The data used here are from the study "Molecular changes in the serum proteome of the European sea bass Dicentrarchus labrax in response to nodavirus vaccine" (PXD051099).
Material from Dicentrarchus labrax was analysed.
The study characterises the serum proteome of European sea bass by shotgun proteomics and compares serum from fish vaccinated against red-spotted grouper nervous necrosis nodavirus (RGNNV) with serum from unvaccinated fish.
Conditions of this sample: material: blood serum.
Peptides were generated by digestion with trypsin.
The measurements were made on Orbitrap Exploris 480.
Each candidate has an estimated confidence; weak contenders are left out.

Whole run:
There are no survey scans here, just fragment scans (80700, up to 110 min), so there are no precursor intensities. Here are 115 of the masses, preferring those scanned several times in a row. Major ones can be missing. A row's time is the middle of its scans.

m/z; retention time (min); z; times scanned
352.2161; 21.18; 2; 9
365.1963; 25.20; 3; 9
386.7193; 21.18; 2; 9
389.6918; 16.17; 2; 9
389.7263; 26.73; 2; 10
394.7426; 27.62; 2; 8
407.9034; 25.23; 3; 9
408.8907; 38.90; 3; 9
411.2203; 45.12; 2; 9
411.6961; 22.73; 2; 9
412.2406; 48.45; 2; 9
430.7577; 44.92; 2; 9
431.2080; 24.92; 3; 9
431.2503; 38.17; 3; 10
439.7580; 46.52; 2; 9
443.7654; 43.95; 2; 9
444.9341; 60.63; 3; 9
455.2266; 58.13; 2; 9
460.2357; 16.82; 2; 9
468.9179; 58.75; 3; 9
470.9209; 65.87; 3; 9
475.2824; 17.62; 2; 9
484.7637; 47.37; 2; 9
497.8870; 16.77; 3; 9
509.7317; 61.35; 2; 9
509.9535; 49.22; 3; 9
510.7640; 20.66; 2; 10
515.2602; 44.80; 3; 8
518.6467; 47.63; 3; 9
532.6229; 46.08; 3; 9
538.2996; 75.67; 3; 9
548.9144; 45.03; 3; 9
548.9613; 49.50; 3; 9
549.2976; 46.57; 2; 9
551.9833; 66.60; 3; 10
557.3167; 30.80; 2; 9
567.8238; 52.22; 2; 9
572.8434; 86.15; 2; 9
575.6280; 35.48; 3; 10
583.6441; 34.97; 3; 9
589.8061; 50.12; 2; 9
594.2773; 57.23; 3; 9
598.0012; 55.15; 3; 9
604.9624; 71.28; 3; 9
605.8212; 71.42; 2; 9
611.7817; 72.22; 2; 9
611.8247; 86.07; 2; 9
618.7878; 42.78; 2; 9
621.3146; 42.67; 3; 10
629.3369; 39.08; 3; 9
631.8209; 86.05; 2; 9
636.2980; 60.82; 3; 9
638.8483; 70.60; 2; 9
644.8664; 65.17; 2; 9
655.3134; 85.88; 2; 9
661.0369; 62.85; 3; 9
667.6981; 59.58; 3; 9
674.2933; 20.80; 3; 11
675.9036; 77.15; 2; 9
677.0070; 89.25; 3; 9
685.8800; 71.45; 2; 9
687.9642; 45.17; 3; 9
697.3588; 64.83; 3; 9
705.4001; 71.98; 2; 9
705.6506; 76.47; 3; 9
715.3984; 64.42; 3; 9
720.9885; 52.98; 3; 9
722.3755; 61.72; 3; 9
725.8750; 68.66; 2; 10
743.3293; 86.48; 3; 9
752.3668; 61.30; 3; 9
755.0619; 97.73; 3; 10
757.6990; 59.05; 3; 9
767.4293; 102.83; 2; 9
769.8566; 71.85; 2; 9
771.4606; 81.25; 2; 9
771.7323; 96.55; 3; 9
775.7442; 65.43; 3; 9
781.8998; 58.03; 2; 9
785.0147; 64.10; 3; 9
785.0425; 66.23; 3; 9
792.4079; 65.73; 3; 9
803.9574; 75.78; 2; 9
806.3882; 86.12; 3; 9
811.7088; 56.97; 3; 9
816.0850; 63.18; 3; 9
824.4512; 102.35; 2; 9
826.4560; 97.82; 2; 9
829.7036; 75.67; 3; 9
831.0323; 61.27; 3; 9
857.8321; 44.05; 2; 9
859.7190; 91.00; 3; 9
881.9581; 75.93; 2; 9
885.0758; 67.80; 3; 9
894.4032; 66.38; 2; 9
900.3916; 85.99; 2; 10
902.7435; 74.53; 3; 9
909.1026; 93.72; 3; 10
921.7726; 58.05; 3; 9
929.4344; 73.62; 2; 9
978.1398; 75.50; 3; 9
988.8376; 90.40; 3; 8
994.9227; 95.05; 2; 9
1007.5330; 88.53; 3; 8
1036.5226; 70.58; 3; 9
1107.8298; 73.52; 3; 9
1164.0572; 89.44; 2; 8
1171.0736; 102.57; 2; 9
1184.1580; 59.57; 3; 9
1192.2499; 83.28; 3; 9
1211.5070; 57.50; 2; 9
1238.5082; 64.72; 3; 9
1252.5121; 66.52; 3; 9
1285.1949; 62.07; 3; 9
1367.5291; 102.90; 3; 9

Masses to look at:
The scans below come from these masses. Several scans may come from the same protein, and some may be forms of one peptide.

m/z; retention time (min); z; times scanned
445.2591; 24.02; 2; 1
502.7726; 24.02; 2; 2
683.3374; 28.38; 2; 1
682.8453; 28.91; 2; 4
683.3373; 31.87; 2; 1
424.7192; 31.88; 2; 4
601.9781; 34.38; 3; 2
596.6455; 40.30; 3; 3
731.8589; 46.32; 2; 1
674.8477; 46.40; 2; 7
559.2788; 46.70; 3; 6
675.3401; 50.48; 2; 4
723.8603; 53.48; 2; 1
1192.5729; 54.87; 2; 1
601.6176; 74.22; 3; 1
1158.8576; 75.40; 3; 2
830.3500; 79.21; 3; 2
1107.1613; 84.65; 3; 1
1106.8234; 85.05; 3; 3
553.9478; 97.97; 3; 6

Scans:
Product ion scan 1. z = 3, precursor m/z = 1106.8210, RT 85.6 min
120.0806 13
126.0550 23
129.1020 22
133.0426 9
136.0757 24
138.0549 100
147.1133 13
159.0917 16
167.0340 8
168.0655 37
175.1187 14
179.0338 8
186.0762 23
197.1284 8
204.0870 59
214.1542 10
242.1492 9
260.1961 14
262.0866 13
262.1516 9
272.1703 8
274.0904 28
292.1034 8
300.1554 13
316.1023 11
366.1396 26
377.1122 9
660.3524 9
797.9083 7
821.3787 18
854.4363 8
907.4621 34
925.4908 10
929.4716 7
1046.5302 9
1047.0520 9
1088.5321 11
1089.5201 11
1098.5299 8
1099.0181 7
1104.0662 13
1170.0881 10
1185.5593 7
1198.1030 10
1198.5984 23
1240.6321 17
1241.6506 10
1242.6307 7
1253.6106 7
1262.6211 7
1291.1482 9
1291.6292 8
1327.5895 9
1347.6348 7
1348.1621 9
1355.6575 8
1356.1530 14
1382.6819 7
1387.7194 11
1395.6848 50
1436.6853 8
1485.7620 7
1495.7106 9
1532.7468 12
Fragment assignments: 129.1020 = y(1)-H2O, 133.0426 = imm(C(cam)), 136.0757 = imm(Y), 147.1133 = y(1), 260.1961 = y(2), 262.0866 = b(2), 377.1122 = b(3), 797.9083 = y(14)++, 854.4363 = y(15)++, 1046.5302 = y(19)++, 1104.0662 = y(20)++, 1198.1030 = y(22)++, 1198.5984 = y(22)++ iso1, 1253.6106 = y(23)-NH3++, 1348.1621 = y(25)++, 1495.7106 = y(13)
Call: TC[Carbamidomethyl]DSC[Carbamidomethyl]GDQGMN[Deamidated]GDLVIVYDVNRDTSLGDIK - weak
Protein: Inter-alpha-trypsin inhibitor heavy chain 3b, tandem duplicate 1 (LOC127372346, A0A8P4KPX1), if the peptide is right

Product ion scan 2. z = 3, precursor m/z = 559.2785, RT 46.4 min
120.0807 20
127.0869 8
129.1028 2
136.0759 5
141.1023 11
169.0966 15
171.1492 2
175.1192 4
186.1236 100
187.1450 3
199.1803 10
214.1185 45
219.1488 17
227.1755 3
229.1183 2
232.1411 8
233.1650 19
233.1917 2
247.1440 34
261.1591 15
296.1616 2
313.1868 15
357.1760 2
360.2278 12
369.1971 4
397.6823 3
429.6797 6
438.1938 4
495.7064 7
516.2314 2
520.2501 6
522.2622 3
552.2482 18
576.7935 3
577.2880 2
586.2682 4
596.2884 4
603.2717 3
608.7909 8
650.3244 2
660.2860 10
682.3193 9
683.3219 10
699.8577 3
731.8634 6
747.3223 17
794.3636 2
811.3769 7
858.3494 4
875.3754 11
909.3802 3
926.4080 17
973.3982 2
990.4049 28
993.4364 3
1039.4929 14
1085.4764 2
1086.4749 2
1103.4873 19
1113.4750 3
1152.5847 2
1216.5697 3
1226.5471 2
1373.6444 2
Fragment assignments: 120.0807 = imm(F), 175.1192 = y(1), 186.1236 = a(2), 199.1803 = internal II-CO, 214.1185 = b(2), 219.1488 = internal VF-CO, 227.1755 = internal II, 229.1183 = internal ID, 232.1411 = y(2), 233.1650 = internal FI-CO, 247.1440 = internal VF, 261.1591 = internal FI, 296.1616 = b(3)-NH3, 313.1868 = b(3), 357.1760 = internal IDQ, 360.2278 = internal VFI, 369.1971 = y(3), 429.6797 = y(8)-NH3++, 438.1938 = y(8)++, 495.7064 = y(9)++, 516.2314 = y(4), 520.2501 = y(10)-CH4SO++, 552.2482 = y(10)++, 576.7935 = y(11)-CH4SO++, 596.2884 = y(6)-CH4SO, 603.2717 = y(5), 608.7909 = y(11)++, 650.3244 = y(12)-CH4SO++, 660.2860 = y(6), 682.3193 = y(12)++, 683.3219 = y(7)-CH4SO, 699.8577 = y(13)-CH4SO++, 731.8634 = y(13)++, 747.3223 = y(7), 811.3769 = y(8)-CH4SO, 858.3494 = y(8)-NH3, 875.3754 = y(8), 926.4080 = y(9)-CH4SO, 990.4049 = y(9), 1039.4929 = y(10)-CH4SO, 1085.4764 = y(10)-H2O, 1086.4749 = y(10)-NH3, 1103.4873 = y(10), 1216.5697 = y(11)
Call: NVVFIIDQSGSM[Oxidation]HGR - very strong
Protein: Inter-alpha-trypsin inhibitor heavy chain 3b, tandem duplicate 1 (LOC127372346, A0A8P4KPX1)

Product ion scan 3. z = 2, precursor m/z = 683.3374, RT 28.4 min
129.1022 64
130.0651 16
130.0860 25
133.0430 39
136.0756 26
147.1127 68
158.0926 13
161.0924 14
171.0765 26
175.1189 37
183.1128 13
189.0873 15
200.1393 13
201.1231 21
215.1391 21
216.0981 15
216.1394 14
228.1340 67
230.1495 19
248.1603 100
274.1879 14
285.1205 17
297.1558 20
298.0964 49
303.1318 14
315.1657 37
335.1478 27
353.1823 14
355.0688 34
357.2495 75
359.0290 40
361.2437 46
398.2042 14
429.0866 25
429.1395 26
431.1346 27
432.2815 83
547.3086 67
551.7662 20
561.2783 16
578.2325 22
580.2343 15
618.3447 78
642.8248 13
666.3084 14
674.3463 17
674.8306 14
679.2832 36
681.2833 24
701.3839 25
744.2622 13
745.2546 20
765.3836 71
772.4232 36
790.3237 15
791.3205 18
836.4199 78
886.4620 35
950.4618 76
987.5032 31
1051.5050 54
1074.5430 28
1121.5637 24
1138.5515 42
Fragment assignments: 129.1022 = y(1)-H2O, 130.0860 = y(1)-NH3, 147.1127 = y(1), 161.0924 = internal ST-CO, 171.0765 = internal ST-H2O, 183.1128 = internal LS-H2O, 189.0873 = internal ST, 200.1393 = a(3), 201.1231 = internal LS, 215.1391 = internal IT, 216.0981 = internal TN, 228.1340 = b(3), 230.1495 = y(2)-H2O, 248.1603 = y(2), 285.1205 = internal STN-H2O, 297.1558 = b(4)-H2O, 303.1318 = internal STN, 315.1657 = b(4), 361.2437 = y(3), 398.2042 = b(5)-H2O, 432.2815 = y(4), 547.3086 = y(5), 618.3447 = y(6), 674.8306 = p-NH3++, 701.3839 = y(7)-CH4SO, 765.3836 = y(7), 772.4232 = y(8)-CH4SO, 836.4199 = y(8), 886.4620 = y(9)-CH4SO, 950.4618 = y(9), 987.5032 = y(10)-CH4SO, 1051.5050 = y(10), 1074.5430 = y(11)-CH4SO
Call: GGLSTNAM[Oxidation]AN[Deamidated]AITK - very strong
Protein: Inter-alpha-trypsin inhibitor heavy chain 3b, tandem duplicate 1 (LOC127372346, A0A8P4KPX1)

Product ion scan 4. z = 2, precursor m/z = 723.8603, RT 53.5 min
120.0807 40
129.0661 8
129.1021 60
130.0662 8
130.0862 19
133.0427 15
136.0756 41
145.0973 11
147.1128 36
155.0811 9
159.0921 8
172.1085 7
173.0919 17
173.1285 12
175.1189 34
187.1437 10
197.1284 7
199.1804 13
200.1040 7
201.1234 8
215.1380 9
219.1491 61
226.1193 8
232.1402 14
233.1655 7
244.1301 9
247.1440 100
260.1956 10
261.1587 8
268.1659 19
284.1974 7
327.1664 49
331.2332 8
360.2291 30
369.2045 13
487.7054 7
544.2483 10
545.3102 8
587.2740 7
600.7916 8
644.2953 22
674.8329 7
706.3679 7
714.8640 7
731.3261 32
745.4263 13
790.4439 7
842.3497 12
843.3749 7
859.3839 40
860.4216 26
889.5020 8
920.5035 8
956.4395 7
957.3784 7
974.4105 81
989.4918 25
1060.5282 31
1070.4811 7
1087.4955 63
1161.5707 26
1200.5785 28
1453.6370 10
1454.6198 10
Fragment assignments: 120.0807 = imm(F), 175.1189 = y(1), 219.1491 = a(2), 232.1402 = y(2), 233.1655 = internal FI-CO, 247.1440 = b(2), 261.1587 = internal FI, 360.2291 = b(3), 487.7054 = y(9)++, 544.2483 = y(10)++, 587.2740 = y(5), 600.7916 = y(11)++, 644.2953 = y(6), 731.3261 = y(7), 842.3497 = y(8)-NH3, 859.3839 = y(8), 957.3784 = y(9)-NH3, 974.4105 = y(9), 1087.4955 = y(10), 1200.5785 = y(11)
Call: VFIIDQSGSMHGR - very strong
Protein: Inter-alpha-trypsin inhibitor heavy chain 3b, tandem duplicate 1 (LOC127372346, A0A8P4KPX1)

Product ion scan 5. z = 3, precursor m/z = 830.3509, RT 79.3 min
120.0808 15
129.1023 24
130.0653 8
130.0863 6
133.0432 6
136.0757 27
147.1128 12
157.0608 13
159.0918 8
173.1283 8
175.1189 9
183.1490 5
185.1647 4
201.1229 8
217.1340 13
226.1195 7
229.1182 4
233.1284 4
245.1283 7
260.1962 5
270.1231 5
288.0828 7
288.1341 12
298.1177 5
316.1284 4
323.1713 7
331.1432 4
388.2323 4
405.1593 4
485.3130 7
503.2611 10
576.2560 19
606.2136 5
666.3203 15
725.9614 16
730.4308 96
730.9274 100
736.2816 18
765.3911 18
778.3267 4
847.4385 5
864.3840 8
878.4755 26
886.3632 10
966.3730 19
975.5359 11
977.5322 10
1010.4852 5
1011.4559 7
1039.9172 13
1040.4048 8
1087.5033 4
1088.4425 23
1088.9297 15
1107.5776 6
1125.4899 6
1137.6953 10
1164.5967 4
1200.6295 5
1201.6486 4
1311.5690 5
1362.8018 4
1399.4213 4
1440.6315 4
Fragment assignments: 133.0432 = imm(C(cam)), 136.0757 = imm(Y), 175.1189 = y(1), 388.2323 = y(3), 503.2611 = y(4), 666.3203 = y(5), 765.3911 = y(6), 878.4755 = y(7), 977.5322 = y(8), 1399.4213 = b(13)
Call: TC[Carbamidomethyl]DSC[Carbamidomethyl]GDQGMN[Deamidated]GDLVIVYDVNR - strong
Protein: Inter-alpha-trypsin inhibitor heavy chain 3b, tandem duplicate 1 (LOC127372346, A0A8P4KPX1)

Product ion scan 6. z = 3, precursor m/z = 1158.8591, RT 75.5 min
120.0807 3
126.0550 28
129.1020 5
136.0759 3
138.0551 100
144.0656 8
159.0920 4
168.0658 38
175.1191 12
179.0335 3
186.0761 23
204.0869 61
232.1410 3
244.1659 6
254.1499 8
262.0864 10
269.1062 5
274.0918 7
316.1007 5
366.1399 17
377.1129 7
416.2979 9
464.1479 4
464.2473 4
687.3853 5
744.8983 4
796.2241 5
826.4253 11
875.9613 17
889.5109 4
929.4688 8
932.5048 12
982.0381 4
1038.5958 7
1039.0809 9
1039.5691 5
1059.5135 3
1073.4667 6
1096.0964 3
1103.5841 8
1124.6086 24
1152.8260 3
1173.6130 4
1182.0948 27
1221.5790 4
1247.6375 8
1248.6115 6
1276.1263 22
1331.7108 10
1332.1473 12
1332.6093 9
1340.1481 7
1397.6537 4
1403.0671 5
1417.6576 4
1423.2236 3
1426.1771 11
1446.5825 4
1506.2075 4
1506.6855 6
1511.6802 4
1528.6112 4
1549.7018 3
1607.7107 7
Fragment assignments: 136.0759 = imm(Y), 175.1191 = y(1), 262.0864 = b(2), 377.1129 = b(3), 416.2979 = y(3), 464.1479 = b(4), 687.3853 = y(12)++, 744.8983 = y(13)++, 796.2241 = b(7), 826.4253 = y(14)++, 875.9613 = y(15)++, 889.5109 = y(8), 932.5048 = y(16)++, 982.0381 = y(17)++, 1038.5958 = y(18)++, 1096.0964 = y(19)++, 1124.6086 = y(20)++, 1173.6130 = y(21)-NH3++, 1182.0948 = y(21)++, 1247.6375 = y(22)++, 1276.1263 = y(23)++, 1340.1481 = y(24)++, 1417.6576 = y(26)-NH3++, 1426.1771 = y(26)++, 1506.2075 = y(27)++, 1549.7018 = y(28)++
Call: TC[Carbamidomethyl]DSC[Carbamidomethyl]GDQGMN[Deamidated]GDLVIVYDVNRDTSLGDIKR - very strong
Protein: Inter-alpha-trypsin inhibitor heavy chain 3b, tandem duplicate 1 (LOC127372346, A0A8P4KPX1)

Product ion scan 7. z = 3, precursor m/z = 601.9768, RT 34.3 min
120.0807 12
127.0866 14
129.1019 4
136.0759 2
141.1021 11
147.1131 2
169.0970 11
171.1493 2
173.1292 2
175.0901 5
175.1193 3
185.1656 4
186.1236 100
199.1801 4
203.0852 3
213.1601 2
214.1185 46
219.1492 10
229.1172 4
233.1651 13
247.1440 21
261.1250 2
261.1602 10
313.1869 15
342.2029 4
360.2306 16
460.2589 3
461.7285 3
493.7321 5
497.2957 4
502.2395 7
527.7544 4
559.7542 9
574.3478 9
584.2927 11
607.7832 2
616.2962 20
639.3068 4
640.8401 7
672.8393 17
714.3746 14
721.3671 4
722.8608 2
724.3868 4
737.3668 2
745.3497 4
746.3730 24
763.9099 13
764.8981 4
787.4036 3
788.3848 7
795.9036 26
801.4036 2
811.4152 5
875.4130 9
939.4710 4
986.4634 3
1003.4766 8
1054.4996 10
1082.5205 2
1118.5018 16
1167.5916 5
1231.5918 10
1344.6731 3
Compared with scan 2, the neutral mass is about 128.09 Da heavier. The peaks in common include scan 2's b(2) and b(3). Shifted by that mass: scan 2's y(2) to 360.2306 (y(3) here), y(3) to 497.2957 (y(4) here), y(6) to 788.3848 (y(7) here), y(7) to 875.4130 (y(8) here), y(8) to 1003.4766 (y(9) here).
Fragment assignments: 120.0807 = imm(F), 129.1019 = y(1)-H2O, 147.1131 = y(1), 186.1236 = a(2), 214.1185 = b(2), 219.1492 = internal VF-CO, 229.1172 = internal ID, 233.1651 = internal FI-CO, 247.1440 = internal VF, 261.1602 = internal FI, 313.1869 = b(3), 342.2029 = internal IID, 360.2306 = y(3), 460.2589 = b(4), 493.7321 = y(9)-NH3++, 497.2957 = y(4), 502.2395 = y(9)++, 527.7544 = y(10)-CH4SO++, 559.7542 = y(10)++, 607.7832 = y(11)-NH3++, 616.2962 = y(11)++, 640.8401 = y(12)-CH4SO++, 672.8393 = y(12)++, 714.3746 = y(13)-CH4SO++, 724.3868 = y(7)-CH4SO, 737.3668 = y(13)-H2O++, 746.3730 = y(13)++, 763.9099 = y(14)-CH4SO++, 787.4036 = y(14)-NH3++, 788.3848 = y(7), 795.9036 = y(14)++, 811.4152 = y(8)-CH4SO, 875.4130 = y(8), 939.4710 = y(9)-CH4SO, 1003.4766 = y(9), 1054.4996 = y(10)-CH4SO, 1118.5018 = y(10), 1167.5916 = y(11)-CH4SO, 1231.5918 = y(11), 1344.6731 = y(12)
Call: NVVFIIDQSGSM[Oxidation]HGRK - very strong
Protein: Inter-alpha-trypsin inhibitor heavy chain 3b, tandem duplicate 1 (LOC127372346, A0A8P4KPX1)

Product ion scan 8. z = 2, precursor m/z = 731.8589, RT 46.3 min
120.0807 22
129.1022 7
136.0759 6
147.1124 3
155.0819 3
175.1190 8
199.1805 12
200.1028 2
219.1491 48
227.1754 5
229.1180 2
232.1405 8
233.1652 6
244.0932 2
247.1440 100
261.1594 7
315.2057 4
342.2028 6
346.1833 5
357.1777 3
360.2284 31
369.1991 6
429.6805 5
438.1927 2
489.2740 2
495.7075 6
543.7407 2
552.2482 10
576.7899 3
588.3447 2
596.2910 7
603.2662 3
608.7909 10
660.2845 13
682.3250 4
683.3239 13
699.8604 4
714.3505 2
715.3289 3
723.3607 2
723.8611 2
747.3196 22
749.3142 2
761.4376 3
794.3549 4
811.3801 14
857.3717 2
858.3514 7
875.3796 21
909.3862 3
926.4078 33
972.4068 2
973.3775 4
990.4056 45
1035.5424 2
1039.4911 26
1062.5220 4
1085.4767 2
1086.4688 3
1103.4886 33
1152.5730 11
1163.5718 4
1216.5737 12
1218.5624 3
Compared with scan 4, this peptide measures about 16.00 Da heavier. Recurring here: scan 4's b(2), b(3), y(1) and y(2). Shifted by that mass: scan 4's y(5) to 603.2662, y(6) to 660.2845, y(7) to 747.3196, y(8) to 875.3796, y(9) to 990.4056.
Fragment assignments: 120.0807 = imm(F), 175.1190 = y(1), 199.1805 = internal II-CO, 219.1491 = a(2), 227.1754 = internal II, 229.1180 = internal ID, 232.1405 = y(2), 233.1652 = internal FI-CO, 244.0932 = internal DQ, 247.1440 = b(2), 261.1594 = internal FI, 342.2028 = internal IID, 357.1777 = internal IDQ, 360.2284 = b(3), 369.1991 = y(3), 429.6805 = y(8)-NH3++, 438.1927 = y(8)++, 489.2740 = internal FIID, 495.7075 = y(9)++, 543.7407 = y(10)-NH3++, 552.2482 = y(10)++, 576.7899 = y(11)-CH4SO++, 588.3447 = b(5), 596.2910 = y(6)-CH4SO, 603.2662 = y(5), 608.7909 = y(11)++, 660.2845 = y(6), 682.3250 = y(12)++, 683.3239 = y(7)-CH4SO, 699.8604 = p-CH4SO++, 747.3196 = y(7), 811.3801 = y(8)-CH4SO, 857.3717 = y(8)-H2O, 858.3514 = y(8)-NH3, 875.3796 = y(8), 926.4078 = y(9)-CH4SO, 973.3775 = y(9)-NH3, 990.4056 = y(9), 1039.4911 = y(10)-CH4SO, 1085.4767 = y(10)-H2O, 1086.4688 = y(10)-NH3, 1103.4886 = y(10), 1152.5730 = y(11)-CH4SO, 1216.5737 = y(11)
Call: VFIIDQSGSM[Oxidation]HGR - very strong
Protein: Inter-alpha-trypsin inhibitor heavy chain 3b, tandem duplicate 1 (LOC127372346, A0A8P4KPX1)

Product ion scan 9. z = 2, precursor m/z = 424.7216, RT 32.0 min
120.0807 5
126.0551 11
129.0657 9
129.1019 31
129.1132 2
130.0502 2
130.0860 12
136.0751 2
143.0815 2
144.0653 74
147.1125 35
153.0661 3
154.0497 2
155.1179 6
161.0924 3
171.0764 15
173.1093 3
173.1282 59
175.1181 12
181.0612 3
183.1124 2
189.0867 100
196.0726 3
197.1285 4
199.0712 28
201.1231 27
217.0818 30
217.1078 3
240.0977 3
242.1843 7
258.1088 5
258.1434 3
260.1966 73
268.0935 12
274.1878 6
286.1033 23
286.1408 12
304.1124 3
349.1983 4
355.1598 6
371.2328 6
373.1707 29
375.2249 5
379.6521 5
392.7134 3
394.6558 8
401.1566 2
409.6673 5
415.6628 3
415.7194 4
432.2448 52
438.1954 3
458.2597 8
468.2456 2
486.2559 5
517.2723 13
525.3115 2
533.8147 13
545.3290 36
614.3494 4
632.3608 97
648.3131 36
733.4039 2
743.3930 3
Fragment assignments: 129.1019 = y(1)-H2O, 130.0860 = y(1)-NH3, 147.1125 = y(1), 173.1282 = internal SL-CO, 183.1124 = internal SL-H2O, 189.0867 = a(2), 199.0712 = b(2)-H2O, 201.1231 = internal SL, 217.0818 = b(2), 242.1843 = y(2)-H2O, 258.1434 = internal SLG, 260.1966 = y(2), 286.1033 = b(3)-H2O, 286.1408 = internal LGD, 304.1124 = b(3), 373.1707 = internal SLGD, 375.2249 = y(3), 415.7194 = p-H2O++, 432.2448 = y(4), 545.3290 = y(5), 614.3494 = y(6)-H2O, 632.3608 = y(6), 733.4039 = y(7)
Call: DTSLGDIK - very strong
Protein: Inter-alpha-trypsin inhibitor heavy chain 3b, tandem duplicate 1 (LOC127372346, A0A8P4KPX1)

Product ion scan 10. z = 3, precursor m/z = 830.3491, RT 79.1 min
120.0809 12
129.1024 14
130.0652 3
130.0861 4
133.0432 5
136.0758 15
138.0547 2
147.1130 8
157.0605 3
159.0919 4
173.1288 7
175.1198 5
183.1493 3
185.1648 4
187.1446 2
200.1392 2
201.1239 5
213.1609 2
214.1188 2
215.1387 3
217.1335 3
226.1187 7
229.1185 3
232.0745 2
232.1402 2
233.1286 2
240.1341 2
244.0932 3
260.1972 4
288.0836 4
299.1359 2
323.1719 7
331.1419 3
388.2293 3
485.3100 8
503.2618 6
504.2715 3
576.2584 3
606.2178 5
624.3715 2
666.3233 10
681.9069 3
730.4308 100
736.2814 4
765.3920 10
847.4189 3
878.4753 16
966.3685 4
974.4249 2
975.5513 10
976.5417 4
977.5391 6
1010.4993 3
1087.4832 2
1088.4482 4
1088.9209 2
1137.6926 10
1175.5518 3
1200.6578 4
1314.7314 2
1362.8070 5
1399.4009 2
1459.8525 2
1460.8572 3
The same precursor as scan 5 and at about the same time. Recurring here: scan 5's y(1), y(3), y(4), y(5), y(6), y(7) and y(8).
Fragment assignments: 133.0432 = imm(C(cam)), 136.0758 = imm(Y), 175.1198 = y(1), 388.2293 = y(3), 503.2618 = y(4), 666.3233 = y(5), 765.3920 = y(6), 847.4189 = y(15)++, 878.4753 = y(7), 977.5391 = y(8)
Call: TC[Carbamidomethyl]DSC[Carbamidomethyl]GDQGMN[Deamidated]GDLVIVYDVNR - moderate; else TC[Carbamidomethyl]DSC[Carbamidomethyl]GDQ[Deamidated]GMNGDLVIVYDVNR - very weak
Protein: Inter-alpha-trypsin inhibitor heavy chain 3b, tandem duplicate 1 (LOC127372346, A0A8P4KPX1), if the peptide is right

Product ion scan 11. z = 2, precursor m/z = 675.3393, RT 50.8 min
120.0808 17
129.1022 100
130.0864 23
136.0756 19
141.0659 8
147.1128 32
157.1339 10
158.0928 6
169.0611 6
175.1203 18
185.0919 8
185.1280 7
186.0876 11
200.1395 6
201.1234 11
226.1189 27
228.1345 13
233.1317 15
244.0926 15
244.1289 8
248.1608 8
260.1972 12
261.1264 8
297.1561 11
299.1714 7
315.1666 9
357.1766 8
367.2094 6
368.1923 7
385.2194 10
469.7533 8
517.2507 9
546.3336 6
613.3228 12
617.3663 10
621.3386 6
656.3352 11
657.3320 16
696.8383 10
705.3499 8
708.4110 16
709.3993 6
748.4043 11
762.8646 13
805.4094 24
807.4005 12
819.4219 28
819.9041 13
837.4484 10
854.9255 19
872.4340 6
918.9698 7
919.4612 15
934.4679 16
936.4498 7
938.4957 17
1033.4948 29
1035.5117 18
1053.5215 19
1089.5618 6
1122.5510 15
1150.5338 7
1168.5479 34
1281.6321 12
Relative to scan 3, the neutral mass is about 16.00 Da lighter. Shared peaks include that scan's b(3), b(4), y(1) and y(2). Moved by the same mass: scan 3's y(9) to 934.4679, y(10) to 1035.5117.
Fragment assignments: 129.1022 = y(1)-H2O, 130.0864 = y(1)-NH3, 147.1128 = y(1), 200.1395 = a(3), 228.1345 = b(3), 248.1608 = y(2), 297.1561 = b(4)-H2O, 315.1666 = b(4), 617.3663 = y(6), 748.4043 = y(7), 934.4679 = y(9), 1035.5117 = y(10), 1122.5510 = y(11)
Call: GGLSTN[Deamidated]AMANAITK - strong
Protein: Inter-alpha-trypsin inhibitor heavy chain 3b, tandem duplicate 1 (LOC127372346, A0A8P4KPX1)

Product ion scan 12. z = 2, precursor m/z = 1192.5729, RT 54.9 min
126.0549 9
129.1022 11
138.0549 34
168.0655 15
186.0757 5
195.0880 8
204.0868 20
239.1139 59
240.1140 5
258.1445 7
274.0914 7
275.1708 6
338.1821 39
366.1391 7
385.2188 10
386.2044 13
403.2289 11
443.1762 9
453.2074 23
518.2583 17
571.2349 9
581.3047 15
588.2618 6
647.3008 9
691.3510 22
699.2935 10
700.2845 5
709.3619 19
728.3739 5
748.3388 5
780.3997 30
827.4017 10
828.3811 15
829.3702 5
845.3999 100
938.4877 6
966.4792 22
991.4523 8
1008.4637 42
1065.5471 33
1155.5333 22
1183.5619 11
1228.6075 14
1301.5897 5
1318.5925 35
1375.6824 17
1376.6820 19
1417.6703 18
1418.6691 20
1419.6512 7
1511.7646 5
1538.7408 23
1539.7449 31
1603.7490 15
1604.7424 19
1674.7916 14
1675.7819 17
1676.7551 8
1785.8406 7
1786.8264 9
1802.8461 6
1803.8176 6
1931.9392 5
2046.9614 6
Fragment assignments: 129.1022 = y(1)-H2O, 239.1139 = b(2), 258.1445 = y(2)-NH3, 275.1708 = y(2), 338.1821 = b(3), 385.2188 = y(3)-H2O, 386.2044 = y(3)-NH3, 403.2289 = y(3), 443.1762 = internal PTED, 453.2074 = b(4), 518.2583 = y(4), 571.2349 = internal PTEDQ, 581.3047 = b(5), 647.3008 = y(5), 691.3510 = b(6)-H2O, 699.2935 = internal PTEDQQ, 709.3619 = b(6), 748.3388 = y(6), 780.3997 = b(7), 828.3811 = y(7)-NH3, 829.3702 = y(13)-NH3++, 845.3999 = y(7), 938.4877 = a(8), 966.4792 = b(8), 1008.4637 = y(8), 1065.5471 = b(9), 1155.5333 = y(9), 1183.5619 = p-NH3++, 1228.6075 = b(10), 1318.5925 = y(10), 1375.6824 = b(11), 1376.6820 = b(11) iso1, 1417.6703 = y(11), 1418.6691 = y(11) iso1, 1538.7408 = b(12), 1539.7449 = b(12) iso1, 1603.7490 = y(12), 1604.7424 = y(12) iso1, 1674.7916 = y(13), 1675.7819 = y(13) iso1, 1802.8461 = y(14)
Call: THVDKQAWVYFYPTEDQQK with an M+1 precursor - very strong
Protein: Inter-alpha-trypsin inhibitor heavy chain 3b, tandem duplicate 1 (LOC127372346, A0A8P4KPX1)

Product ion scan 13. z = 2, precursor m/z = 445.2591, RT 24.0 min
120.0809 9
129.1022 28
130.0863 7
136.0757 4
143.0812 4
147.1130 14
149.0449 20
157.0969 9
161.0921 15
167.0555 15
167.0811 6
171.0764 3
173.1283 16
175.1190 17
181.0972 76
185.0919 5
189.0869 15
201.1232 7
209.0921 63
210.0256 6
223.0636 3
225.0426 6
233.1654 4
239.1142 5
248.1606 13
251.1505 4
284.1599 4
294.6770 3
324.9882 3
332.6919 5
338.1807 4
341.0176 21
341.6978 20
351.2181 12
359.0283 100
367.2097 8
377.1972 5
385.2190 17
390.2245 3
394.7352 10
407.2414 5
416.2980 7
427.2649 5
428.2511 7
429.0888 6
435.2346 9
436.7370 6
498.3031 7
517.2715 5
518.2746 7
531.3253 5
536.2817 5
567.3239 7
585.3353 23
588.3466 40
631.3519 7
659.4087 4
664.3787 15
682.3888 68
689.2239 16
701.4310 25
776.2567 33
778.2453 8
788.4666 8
Fragment assignments: 161.0921 = a(2), 171.0764 = b(2)-H2O, 175.1190 = y(1), 189.0869 = b(2), 284.1599 = b(3)-H2O, 294.6770 = y(5)++, 351.2181 = y(6)++, 394.7352 = y(7)++, 416.2980 = y(3), 531.3253 = y(4), 588.3466 = y(5), 701.4310 = y(6), 788.4666 = y(7)
Call: TSLGDIKR - very strong
Protein: Inter-alpha-trypsin inhibitor heavy chain 3b, tandem duplicate 1 (LOC127372346, A0A8P4KPX1)

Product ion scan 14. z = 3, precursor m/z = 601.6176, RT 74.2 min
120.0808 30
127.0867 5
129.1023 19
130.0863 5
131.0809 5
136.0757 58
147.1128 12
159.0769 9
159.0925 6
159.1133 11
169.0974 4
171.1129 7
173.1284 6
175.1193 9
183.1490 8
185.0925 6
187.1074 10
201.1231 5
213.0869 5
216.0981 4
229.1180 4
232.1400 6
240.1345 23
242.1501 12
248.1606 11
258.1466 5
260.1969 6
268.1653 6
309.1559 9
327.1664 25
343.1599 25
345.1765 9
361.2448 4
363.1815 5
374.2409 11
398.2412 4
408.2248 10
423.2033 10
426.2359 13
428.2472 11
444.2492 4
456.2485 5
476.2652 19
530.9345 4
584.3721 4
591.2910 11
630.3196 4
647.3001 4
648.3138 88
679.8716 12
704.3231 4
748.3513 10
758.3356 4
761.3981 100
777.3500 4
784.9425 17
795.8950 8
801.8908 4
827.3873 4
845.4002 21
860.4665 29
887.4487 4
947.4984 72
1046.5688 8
Fragment assignments: 120.0808 = imm(F), 129.1023 = y(1)-H2O, 130.0863 = y(1)-NH3, 136.0757 = imm(Y), 147.1128 = y(1), 159.0925 = imm(W), 258.1466 = y(2)-NH3, 423.2033 = y(7)++, 647.3001 = y(5), 648.3138 = b(5), 748.3513 = y(6), 827.3873 = y(7)-H2O, 845.4002 = y(7)
Call: QAWVYFYPTEDQQK - strong
Protein: Inter-alpha-trypsin inhibitor heavy chain 3b, tandem duplicate 1 (LOC127372346, A0A8P4KPX1)

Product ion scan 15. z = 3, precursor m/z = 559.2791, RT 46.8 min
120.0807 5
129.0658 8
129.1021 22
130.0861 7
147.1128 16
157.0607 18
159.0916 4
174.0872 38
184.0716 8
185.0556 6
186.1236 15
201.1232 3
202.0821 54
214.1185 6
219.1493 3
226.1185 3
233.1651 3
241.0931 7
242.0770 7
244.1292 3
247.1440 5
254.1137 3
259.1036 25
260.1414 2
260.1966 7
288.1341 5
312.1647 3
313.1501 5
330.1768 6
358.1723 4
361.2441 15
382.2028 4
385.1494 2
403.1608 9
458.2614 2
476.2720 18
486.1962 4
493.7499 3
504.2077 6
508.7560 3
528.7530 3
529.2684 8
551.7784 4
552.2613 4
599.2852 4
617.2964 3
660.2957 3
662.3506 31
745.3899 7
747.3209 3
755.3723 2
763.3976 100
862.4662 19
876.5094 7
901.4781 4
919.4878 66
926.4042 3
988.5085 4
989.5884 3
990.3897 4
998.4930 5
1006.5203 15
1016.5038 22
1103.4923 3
The same precursor as scan 2 and at about the same time. Shared peaks include that scan's b(2), y(6), y(7) and y(10).
Fragment assignments: 120.0807 = imm(F), 186.1236 = a(2), 214.1185 = b(2), 660.2957 = y(6), 747.3209 = y(7), 926.4042 = y(9)-CH4SO, 1103.4923 = y(10)
Call: NVVFIIDQSGSM[Oxidation]HGR - strong
Protein: Inter-alpha-trypsin inhibitor heavy chain 3b, tandem duplicate 1 (LOC127372346, A0A8P4KPX1)

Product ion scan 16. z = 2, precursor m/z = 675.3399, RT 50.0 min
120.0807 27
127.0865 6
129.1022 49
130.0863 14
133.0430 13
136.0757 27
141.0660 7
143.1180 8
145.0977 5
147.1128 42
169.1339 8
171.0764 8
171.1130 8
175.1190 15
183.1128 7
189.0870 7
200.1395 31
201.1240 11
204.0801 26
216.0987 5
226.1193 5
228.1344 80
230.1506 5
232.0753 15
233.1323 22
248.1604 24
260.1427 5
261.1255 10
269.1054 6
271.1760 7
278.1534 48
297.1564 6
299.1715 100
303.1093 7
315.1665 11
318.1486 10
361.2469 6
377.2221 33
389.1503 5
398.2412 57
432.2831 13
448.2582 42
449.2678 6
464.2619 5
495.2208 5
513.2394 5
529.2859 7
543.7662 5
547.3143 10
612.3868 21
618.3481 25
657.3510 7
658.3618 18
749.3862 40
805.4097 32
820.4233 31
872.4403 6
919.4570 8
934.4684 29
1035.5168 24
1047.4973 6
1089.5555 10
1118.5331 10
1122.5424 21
The same precursor as scan 11. A modification may sit on another residue here, which would move the fragments between the two sites. The peaks in common include that scan's b(3), b(4), y(1), y(2), y(9), y(10) and y(11).
Fragment assignments: 129.1022 = y(1)-H2O, 130.0863 = y(1)-NH3, 147.1128 = y(1), 200.1395 = a(3), 228.1344 = b(3), 230.1506 = y(2)-H2O, 248.1604 = y(2), 297.1564 = b(4)-H2O, 315.1665 = b(4), 361.2469 = y(3), 389.1503 = internal AMAN[Deamidated], 432.2831 = y(4), 547.3143 = y(5), 618.3481 = y(6), 749.3862 = y(7), 820.4233 = y(8), 934.4684 = y(9), 1035.5168 = y(10), 1122.5424 = y(11)
Call: GGLSTNAMAN[Deamidated]AITK - very strong
Protein: Inter-alpha-trypsin inhibitor heavy chain 3b, tandem duplicate 1 (LOC127372346, A0A8P4KPX1)

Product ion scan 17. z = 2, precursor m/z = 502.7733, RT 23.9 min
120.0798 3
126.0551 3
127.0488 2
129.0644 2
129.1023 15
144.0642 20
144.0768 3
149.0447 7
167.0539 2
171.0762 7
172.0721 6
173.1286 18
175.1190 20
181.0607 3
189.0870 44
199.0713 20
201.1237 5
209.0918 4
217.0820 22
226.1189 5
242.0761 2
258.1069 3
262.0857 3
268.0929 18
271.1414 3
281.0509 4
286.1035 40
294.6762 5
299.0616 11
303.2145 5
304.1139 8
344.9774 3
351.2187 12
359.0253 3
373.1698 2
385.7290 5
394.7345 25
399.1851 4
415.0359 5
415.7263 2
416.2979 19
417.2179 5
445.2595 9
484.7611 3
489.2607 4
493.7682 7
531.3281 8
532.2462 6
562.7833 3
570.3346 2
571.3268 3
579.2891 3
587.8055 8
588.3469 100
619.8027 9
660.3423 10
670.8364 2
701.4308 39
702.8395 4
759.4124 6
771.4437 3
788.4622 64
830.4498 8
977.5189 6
Against scan 13, this peptide measures about 115.03 Da heavier. Shared peaks include that scan's y(3), y(4), y(5), y(5)++, y(6), y(6)++, y(7) and y(7)++. Shifted by that mass: that scan's b(2) to 304.1139 (b(3) here).
Fragment assignments: 173.1286 = internal SL-CO, 175.1190 = y(1), 189.0870 = a(2), 199.0713 = b(2)-H2O, 201.1237 = internal SL, 217.0820 = b(2), 286.1035 = b(3)-H2O, 294.6762 = y(5)++, 303.2145 = y(2), 304.1139 = b(3), 351.2187 = y(6)++, 373.1698 = internal SLGD, 385.7290 = y(7)-H2O++, 394.7345 = y(7)++, 399.1851 = b(4)-H2O, 416.2979 = y(3), 445.2595 = y(8)++, 493.7682 = p-H2O++, 531.3281 = y(4), 570.3346 = y(5)-H2O, 588.3469 = y(5), 701.4308 = y(6), 771.4437 = y(7)-NH3, 788.4622 = y(7)
Call: DTSLGDIKR - very strong
Protein: Inter-alpha-trypsin inhibitor heavy chain 3b, tandem duplicate 1 (LOC127372346, A0A8P4KPX1)

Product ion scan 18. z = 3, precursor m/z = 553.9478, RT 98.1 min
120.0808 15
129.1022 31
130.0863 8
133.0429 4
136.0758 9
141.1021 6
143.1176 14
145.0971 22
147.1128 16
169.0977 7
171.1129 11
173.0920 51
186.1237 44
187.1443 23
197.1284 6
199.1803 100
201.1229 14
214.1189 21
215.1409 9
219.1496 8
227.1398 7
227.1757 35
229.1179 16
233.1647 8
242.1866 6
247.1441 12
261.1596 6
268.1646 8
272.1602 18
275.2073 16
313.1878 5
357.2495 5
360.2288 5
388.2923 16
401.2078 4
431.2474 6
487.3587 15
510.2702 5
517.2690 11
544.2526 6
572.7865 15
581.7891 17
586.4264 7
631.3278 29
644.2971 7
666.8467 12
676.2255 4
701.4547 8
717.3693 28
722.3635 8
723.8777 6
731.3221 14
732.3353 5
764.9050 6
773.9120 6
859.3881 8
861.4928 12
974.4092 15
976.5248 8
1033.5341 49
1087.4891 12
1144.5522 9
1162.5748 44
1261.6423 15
Against scan 2, the neutral mass is about 15.99 Da lighter. Shared peaks include that scan's b(2) and b(3). Shifted by that mass: that scan's y(6) to 644.2971, y(7) to 731.3221, y(8) to 859.3881, y(9) to 974.4092, y(10) to 1087.4891.
Fragment assignments: 120.0808 = imm(F), 186.1237 = a(2), 214.1189 = b(2), 313.1878 = b(3), 544.2526 = y(10)++, 644.2971 = y(6), 731.3221 = y(7), 859.3881 = y(8), 974.4092 = y(9), 1087.4891 = y(10)
Call: NVVFIIDQSGSMHGR - very strong
Protein: Inter-alpha-trypsin inhibitor heavy chain 3b, tandem duplicate 1 (LOC127372346, A0A8P4KPX1)
Probable co-eluting peptide: ILTAVEGDC[Carbamidomethyl]DVVLKK, 3+, precursor 553.97. Ions: 147.1128 = y(1), 227.1757 = b(2), 275.2073 = y(2), 388.2923 = y(3), 487.3587 = y(4), 586.4264 = y(5), 701.4547 = y(6), 861.4928 = y(7), 1033.5341 = y(9), 1162.5748 = y(10), 1261.6423 = y(11)

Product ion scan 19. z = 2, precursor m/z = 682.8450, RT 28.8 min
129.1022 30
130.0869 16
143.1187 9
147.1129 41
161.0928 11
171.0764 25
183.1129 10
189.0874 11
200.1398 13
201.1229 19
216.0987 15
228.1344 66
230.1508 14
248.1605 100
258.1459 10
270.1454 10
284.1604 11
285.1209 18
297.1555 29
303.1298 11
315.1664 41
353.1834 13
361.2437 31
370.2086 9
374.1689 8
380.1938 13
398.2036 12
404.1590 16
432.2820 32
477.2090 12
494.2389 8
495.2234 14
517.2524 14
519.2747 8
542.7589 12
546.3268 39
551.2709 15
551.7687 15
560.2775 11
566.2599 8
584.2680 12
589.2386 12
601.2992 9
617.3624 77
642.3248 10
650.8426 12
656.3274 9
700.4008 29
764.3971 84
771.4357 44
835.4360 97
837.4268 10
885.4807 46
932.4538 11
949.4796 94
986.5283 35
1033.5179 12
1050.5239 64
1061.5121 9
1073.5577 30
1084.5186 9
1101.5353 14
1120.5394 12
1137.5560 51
Compared with scan 3, the neutral mass is about 0.98 Da lighter. Shared peaks include that scan's b(3), b(4), y(1), y(2), y(3) and y(4). Moved by the same mass: scan 3's y(5) to 546.3268, y(6) to 617.3624, y(7) to 764.3971, y(8) to 835.4360, y(9) to 949.4796.
Fragment assignments: 129.1022 = y(1)-H2O, 130.0869 = y(1)-NH3, 147.1129 = y(1), 161.0928 = internal ST-CO, 171.0764 = internal ST-H2O, 183.1129 = internal LS-H2O, 189.0874 = internal ST, 200.1398 = a(3), 201.1229 = internal LS, 216.0987 = internal TN, 228.1344 = b(3), 230.1508 = y(2)-H2O, 248.1605 = y(2), 258.1459 = internal GLS, 285.1209 = internal STN-H2O, 297.1555 = b(4)-H2O, 303.1298 = internal STN, 315.1664 = b(4), 361.2437 = y(3), 370.2086 = internal ANAI, 374.1689 = internal STNA, 398.2036 = b(5)-H2O, 404.1590 = internal NAM[Oxidation]A, 432.2820 = y(4), 517.2524 = y(10)-NH3++, 546.3268 = y(5), 560.2775 = y(11)-H2O++, 584.2680 = b(7)-NH3, 601.2992 = b(7), 617.3624 = y(6), 650.8426 = p-CH4SO++, 700.4008 = y(7)-CH4SO, 764.3971 = y(7), 771.4357 = y(8)-CH4SO, 835.4360 = y(8), 885.4807 = y(9)-CH4SO, 932.4538 = y(9)-NH3, 949.4796 = y(9), 986.5283 = y(10)-CH4SO, 1050.5239 = y(10), 1073.5577 = y(11)-CH4SO, 1120.5394 = y(11)-NH3, 1137.5560 = y(11)
Call: GGLSTNAM[Oxidation]ANAITK - very strong
Protein: Inter-alpha-trypsin inhibitor heavy chain 3b, tandem duplicate 1 (LOC127372346, A0A8P4KPX1)

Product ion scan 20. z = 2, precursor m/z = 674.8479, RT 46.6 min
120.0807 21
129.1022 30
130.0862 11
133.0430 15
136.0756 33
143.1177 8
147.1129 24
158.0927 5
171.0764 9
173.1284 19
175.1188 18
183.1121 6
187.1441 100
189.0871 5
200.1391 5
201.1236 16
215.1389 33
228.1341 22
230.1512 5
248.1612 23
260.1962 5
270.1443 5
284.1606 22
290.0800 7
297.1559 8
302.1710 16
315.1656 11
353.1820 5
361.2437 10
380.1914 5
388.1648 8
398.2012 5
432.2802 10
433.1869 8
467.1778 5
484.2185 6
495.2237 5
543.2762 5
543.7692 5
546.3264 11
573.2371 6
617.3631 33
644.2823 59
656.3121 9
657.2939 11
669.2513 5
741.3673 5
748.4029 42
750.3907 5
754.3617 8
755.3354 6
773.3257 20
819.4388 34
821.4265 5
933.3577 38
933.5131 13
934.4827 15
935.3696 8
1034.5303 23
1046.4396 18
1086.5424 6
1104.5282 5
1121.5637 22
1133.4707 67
Compared with scan 11, the neutral mass is about 0.98 Da lighter. Recurring here: that scan's b(3), b(4), y(1), y(2), y(6) and y(7). Moved by the same mass: that scan's y(10) to 1034.5303, y(11) to 1121.5637.
Fragment assignments: 129.1022 = y(1)-H2O, 130.0862 = y(1)-NH3, 147.1129 = y(1), 200.1391 = a(3), 228.1341 = b(3), 230.1512 = y(2)-H2O, 248.1612 = y(2), 284.1606 = internal LST-H2O, 297.1559 = b(4)-H2O, 302.1710 = internal LST, 315.1656 = b(4), 361.2437 = y(3), 388.1648 = internal NAMA, 398.2012 = b(5)-H2O, 432.2802 = y(4), 546.3264 = y(5), 617.3631 = y(6), 748.4029 = y(7), 819.4388 = y(8), 1034.5303 = y(10), 1104.5282 = y(11)-NH3, 1121.5637 = y(11)
Call: GGLSTNAMANAITK - very strong
Protein: Inter-alpha-trypsin inhibitor heavy chain 3b, tandem duplicate 1 (LOC127372346, A0A8P4KPX1)

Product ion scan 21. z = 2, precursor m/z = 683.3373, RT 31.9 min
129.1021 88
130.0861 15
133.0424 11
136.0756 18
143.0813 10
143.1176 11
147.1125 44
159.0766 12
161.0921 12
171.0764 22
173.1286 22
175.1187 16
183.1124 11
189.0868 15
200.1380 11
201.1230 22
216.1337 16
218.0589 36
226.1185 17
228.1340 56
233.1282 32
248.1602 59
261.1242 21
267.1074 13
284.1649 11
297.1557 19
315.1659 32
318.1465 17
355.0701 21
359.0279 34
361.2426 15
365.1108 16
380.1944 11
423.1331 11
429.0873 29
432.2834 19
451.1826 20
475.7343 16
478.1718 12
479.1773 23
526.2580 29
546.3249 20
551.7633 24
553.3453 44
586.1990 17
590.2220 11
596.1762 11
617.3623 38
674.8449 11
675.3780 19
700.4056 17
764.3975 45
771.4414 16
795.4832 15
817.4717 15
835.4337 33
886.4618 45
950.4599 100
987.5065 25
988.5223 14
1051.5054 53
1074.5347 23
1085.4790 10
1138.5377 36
The same precursor as scan 3, but 3 min later. A modification may sit on another residue here, which would move the fragments between the two sites. Shared peaks include that scan's b(3), b(4), y(1), y(2), y(3), y(4), y(9) and y(10).
Fragment assignments: 129.1021 = y(1)-H2O, 130.0861 = y(1)-NH3, 147.1125 = y(1), 161.0921 = internal ST-CO, 171.0764 = internal ST-H2O, 173.1286 = internal LS-CO, 183.1124 = internal LS-H2O, 189.0868 = internal ST, 200.1380 = a(3), 201.1230 = internal LS, 228.1340 = b(3), 248.1602 = y(2), 297.1557 = b(4)-H2O, 315.1659 = b(4), 361.2426 = y(3), 432.2834 = y(4), 475.7343 = y(9)++, 526.2580 = y(10)++, 546.3249 = y(5), 617.3623 = y(6), 764.3975 = y(7), 835.4337 = y(8), 886.4618 = y(9)-CH4SO, 950.4599 = y(9), 987.5065 = y(10)-CH4SO, 1051.5054 = y(10), 1074.5347 = y(11)-CH4SO, 1138.5377 = y(11)
Call: GGLSTN[Deamidated]AM[Oxidation]ANAITK - very strong
Protein: Inter-alpha-trypsin inhibitor heavy chain 3b, tandem duplicate 1 (LOC127372346, A0A8P4KPX1)

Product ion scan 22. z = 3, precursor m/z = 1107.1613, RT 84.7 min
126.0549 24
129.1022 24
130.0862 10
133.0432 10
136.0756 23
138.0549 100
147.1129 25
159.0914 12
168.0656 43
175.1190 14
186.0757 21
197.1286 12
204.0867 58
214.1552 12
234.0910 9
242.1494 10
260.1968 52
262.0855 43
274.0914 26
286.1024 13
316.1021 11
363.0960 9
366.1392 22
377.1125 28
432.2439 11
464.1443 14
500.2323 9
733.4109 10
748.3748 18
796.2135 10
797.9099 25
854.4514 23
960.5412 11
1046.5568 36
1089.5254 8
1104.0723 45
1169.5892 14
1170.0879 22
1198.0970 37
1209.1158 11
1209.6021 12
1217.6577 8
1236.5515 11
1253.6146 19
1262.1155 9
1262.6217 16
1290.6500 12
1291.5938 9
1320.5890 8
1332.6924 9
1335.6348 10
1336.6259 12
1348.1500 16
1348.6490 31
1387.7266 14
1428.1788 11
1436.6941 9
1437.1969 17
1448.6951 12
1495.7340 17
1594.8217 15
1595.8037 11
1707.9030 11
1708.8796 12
Fragment assignments: 129.1022 = y(1)-H2O, 130.0862 = y(1)-NH3, 133.0432 = imm(C(cam)), 136.0756 = imm(Y), 147.1129 = y(1), 234.0910 = a(2), 260.1968 = y(2), 262.0855 = b(2), 363.0960 = internal C[Carbamidomethyl]DS, 377.1125 = b(3), 432.2439 = y(4), 464.1443 = b(4), 733.4109 = y(7), 748.3748 = y(13)++, 796.2135 = b(7), 797.9099 = y(14)++, 854.4514 = y(15)++, 960.5412 = y(17)++, 1046.5568 = y(19)++, 1104.0723 = y(20)++, 1169.5892 = y(21)++, 1170.0879 = y(21)++ iso1, 1198.0970 = y(22)++, 1217.6577 = y(11), 1253.6146 = y(23)-NH3++, 1262.1155 = y(23)++, 1262.6217 = y(23)++ iso1, 1332.6924 = y(12), 1348.1500 = y(25)++, 1348.6490 = y(25)++ iso1, 1428.1788 = y(26)++, 1495.7340 = y(13), 1594.8217 = y(14), 1707.9030 = y(15)
Call: TC[Carbamidomethyl]DSC[Carbamidomethyl]GDQGMN[Deamidated]GDLVIVYDVNRDTSLGDIK with an M+1 precursor - strong
Protein: Inter-alpha-trypsin inhibitor heavy chain 3b, tandem duplicate 1 (LOC127372346, A0A8P4KPX1)

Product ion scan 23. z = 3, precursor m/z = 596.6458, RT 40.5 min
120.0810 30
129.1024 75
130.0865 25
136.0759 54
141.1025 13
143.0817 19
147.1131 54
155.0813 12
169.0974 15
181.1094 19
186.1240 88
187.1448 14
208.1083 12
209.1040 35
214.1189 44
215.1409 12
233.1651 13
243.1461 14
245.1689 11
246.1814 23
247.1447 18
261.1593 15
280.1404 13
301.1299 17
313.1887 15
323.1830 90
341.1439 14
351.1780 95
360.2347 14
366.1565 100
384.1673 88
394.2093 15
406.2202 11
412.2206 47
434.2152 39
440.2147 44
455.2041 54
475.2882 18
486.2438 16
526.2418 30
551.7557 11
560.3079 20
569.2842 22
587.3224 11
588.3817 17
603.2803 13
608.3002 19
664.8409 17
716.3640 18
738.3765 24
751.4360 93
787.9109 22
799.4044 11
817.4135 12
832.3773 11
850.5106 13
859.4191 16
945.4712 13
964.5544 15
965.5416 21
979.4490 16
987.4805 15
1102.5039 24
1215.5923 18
Compared with scan 7, this peptide measures about 15.99 Da lighter. The peaks in common include that scan's b(2), b(3), y(1) and y(3). Moved by the same mass, divided by the ion's charge: that scan's y(8) to 859.4191, y(9) to 987.4805, y(10) to 1102.5039, y(10)++ to 551.7557, y(11) to 1215.5923.
Fragment assignments: 120.0810 = imm(F), 129.1024 = y(1)-H2O, 130.0865 = y(1)-NH3, 147.1131 = y(1), 186.1240 = a(2), 214.1189 = b(2), 313.1887 = b(3), 360.2347 = y(3), 551.7557 = y(10)++, 608.3002 = y(11)++, 664.8409 = y(12)++, 738.3765 = y(13)++, 787.9109 = y(14)++, 859.4191 = y(8), 987.4805 = y(9), 1102.5039 = y(10), 1215.5923 = y(11)
Call: NVVFIIDQSGSMHGRK - very strong
Protein: Inter-alpha-trypsin inhibitor heavy chain 3b, tandem duplicate 1 (LOC127372346, A0A8P4KPX1)

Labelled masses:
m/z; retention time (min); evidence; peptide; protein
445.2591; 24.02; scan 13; TSLGDIKR; Inter-alpha-trypsin inhibitor heavy chain 3b, tandem duplicate 1 (A0A8P4KPX1)
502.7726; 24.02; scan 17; DTSLGDIKR; Inter-alpha-trypsin inhibitor heavy chain 3b, tandem duplicate 1 (A0A8P4KPX1)
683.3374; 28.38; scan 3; GGLSTNAM[Oxidation]AN[Deamidated]AITK; Inter-alpha-trypsin inhibitor heavy chain 3b, tandem duplicate 1 (A0A8P4KPX1)
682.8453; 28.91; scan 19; GGLSTNAM[Oxidation]ANAITK; Inter-alpha-trypsin inhibitor heavy chain 3b, tandem duplicate 1 (A0A8P4KPX1)
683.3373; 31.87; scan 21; GGLSTN[Deamidated]AM[Oxidation]ANAITK; Inter-alpha-trypsin inhibitor heavy chain 3b, tandem duplicate 1 (A0A8P4KPX1)
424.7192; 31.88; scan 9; DTSLGDIK; Inter-alpha-trypsin inhibitor heavy chain 3b, tandem duplicate 1 (A0A8P4KPX1)
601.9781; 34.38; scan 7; NVVFIIDQSGSM[Oxidation]HGRK; Inter-alpha-trypsin inhibitor heavy chain 3b, tandem duplicate 1 (A0A8P4KPX1)
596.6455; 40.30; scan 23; NVVFIIDQSGSMHGRK; Inter-alpha-trypsin inhibitor heavy chain 3b, tandem duplicate 1 (A0A8P4KPX1)
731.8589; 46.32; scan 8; VFIIDQSGSM[Oxidation]HGR; Inter-alpha-trypsin inhibitor heavy chain 3b, tandem duplicate 1 (A0A8P4KPX1)
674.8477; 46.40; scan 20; GGLSTNAMANAITK; Inter-alpha-trypsin inhibitor heavy chain 3b, tandem duplicate 1 (A0A8P4KPX1)
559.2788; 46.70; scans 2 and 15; NVVFIIDQSGSM[Oxidation]HGR; Inter-alpha-trypsin inhibitor heavy chain 3b, tandem duplicate 1 (A0A8P4KPX1)
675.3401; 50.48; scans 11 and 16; GGLSTNAMAN[Deamidated]AITK; Inter-alpha-trypsin inhibitor heavy chain 3b, tandem duplicate 1 (A0A8P4KPX1)
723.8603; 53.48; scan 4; VFIIDQSGSMHGR; Inter-alpha-trypsin inhibitor heavy chain 3b, tandem duplicate 1 (A0A8P4KPX1)
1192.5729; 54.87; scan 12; THVDKQAWVYFYPTEDQQK with an M+1 precursor; Inter-alpha-trypsin inhibitor heavy chain 3b, tandem duplicate 1 (A0A8P4KPX1)
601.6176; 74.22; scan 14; QAWVYFYPTEDQQK; Inter-alpha-trypsin inhibitor heavy chain 3b, tandem duplicate 1 (A0A8P4KPX1)
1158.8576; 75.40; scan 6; TC[Carbamidomethyl]DSC[Carbamidomethyl]GDQGMN[Deamidated]GDLVIVYDVNRDTSLGDIKR; Inter-alpha-trypsin inhibitor heavy chain 3b, tandem duplicate 1 (A0A8P4KPX1)
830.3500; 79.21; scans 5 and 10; TC[Carbamidomethyl]DSC[Carbamidomethyl]GDQGMN[Deamidated]GDLVIVYDVNR; Inter-alpha-trypsin inhibitor heavy chain 3b, tandem duplicate 1 (A0A8P4KPX1)
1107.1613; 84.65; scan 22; TC[Carbamidomethyl]DSC[Carbamidomethyl]GDQGMN[Deamidated]GDLVIVYDVNRDTSLGDIK with an M+1 precursor; Inter-alpha-trypsin inhibitor heavy chain 3b, tandem duplicate 1 (A0A8P4KPX1)
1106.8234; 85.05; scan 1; TC[Carbamidomethyl]DSC[Carbamidomethyl]GDQGMN[Deamidated]GDLVIVYDVNRDTSLGDIK (uncertain); Inter-alpha-trypsin inhibitor heavy chain 3b, tandem duplicate 1 (A0A8P4KPX1), if the peptide is right
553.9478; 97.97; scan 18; NVVFIIDQSGSMHGR; Inter-alpha-trypsin inhibitor heavy chain 3b, tandem duplicate 1 (A0A8P4KPX1)

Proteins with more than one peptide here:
- Scans 2, 3, 4, 5, 6, 7, 8, 9, 11, 12, 13, 14, 15, 16, 17, 18, 19, 20, 21, 22 and 23: 12 peptides of Inter-alpha-trypsin inhibitor heavy chain 3b, tandem duplicate 1 (LOC127372346, A0A8P4KPX1). These scans cover residues 185-248 and 268-283 of its 919 residues. Scans 1 and 10 may belong here too.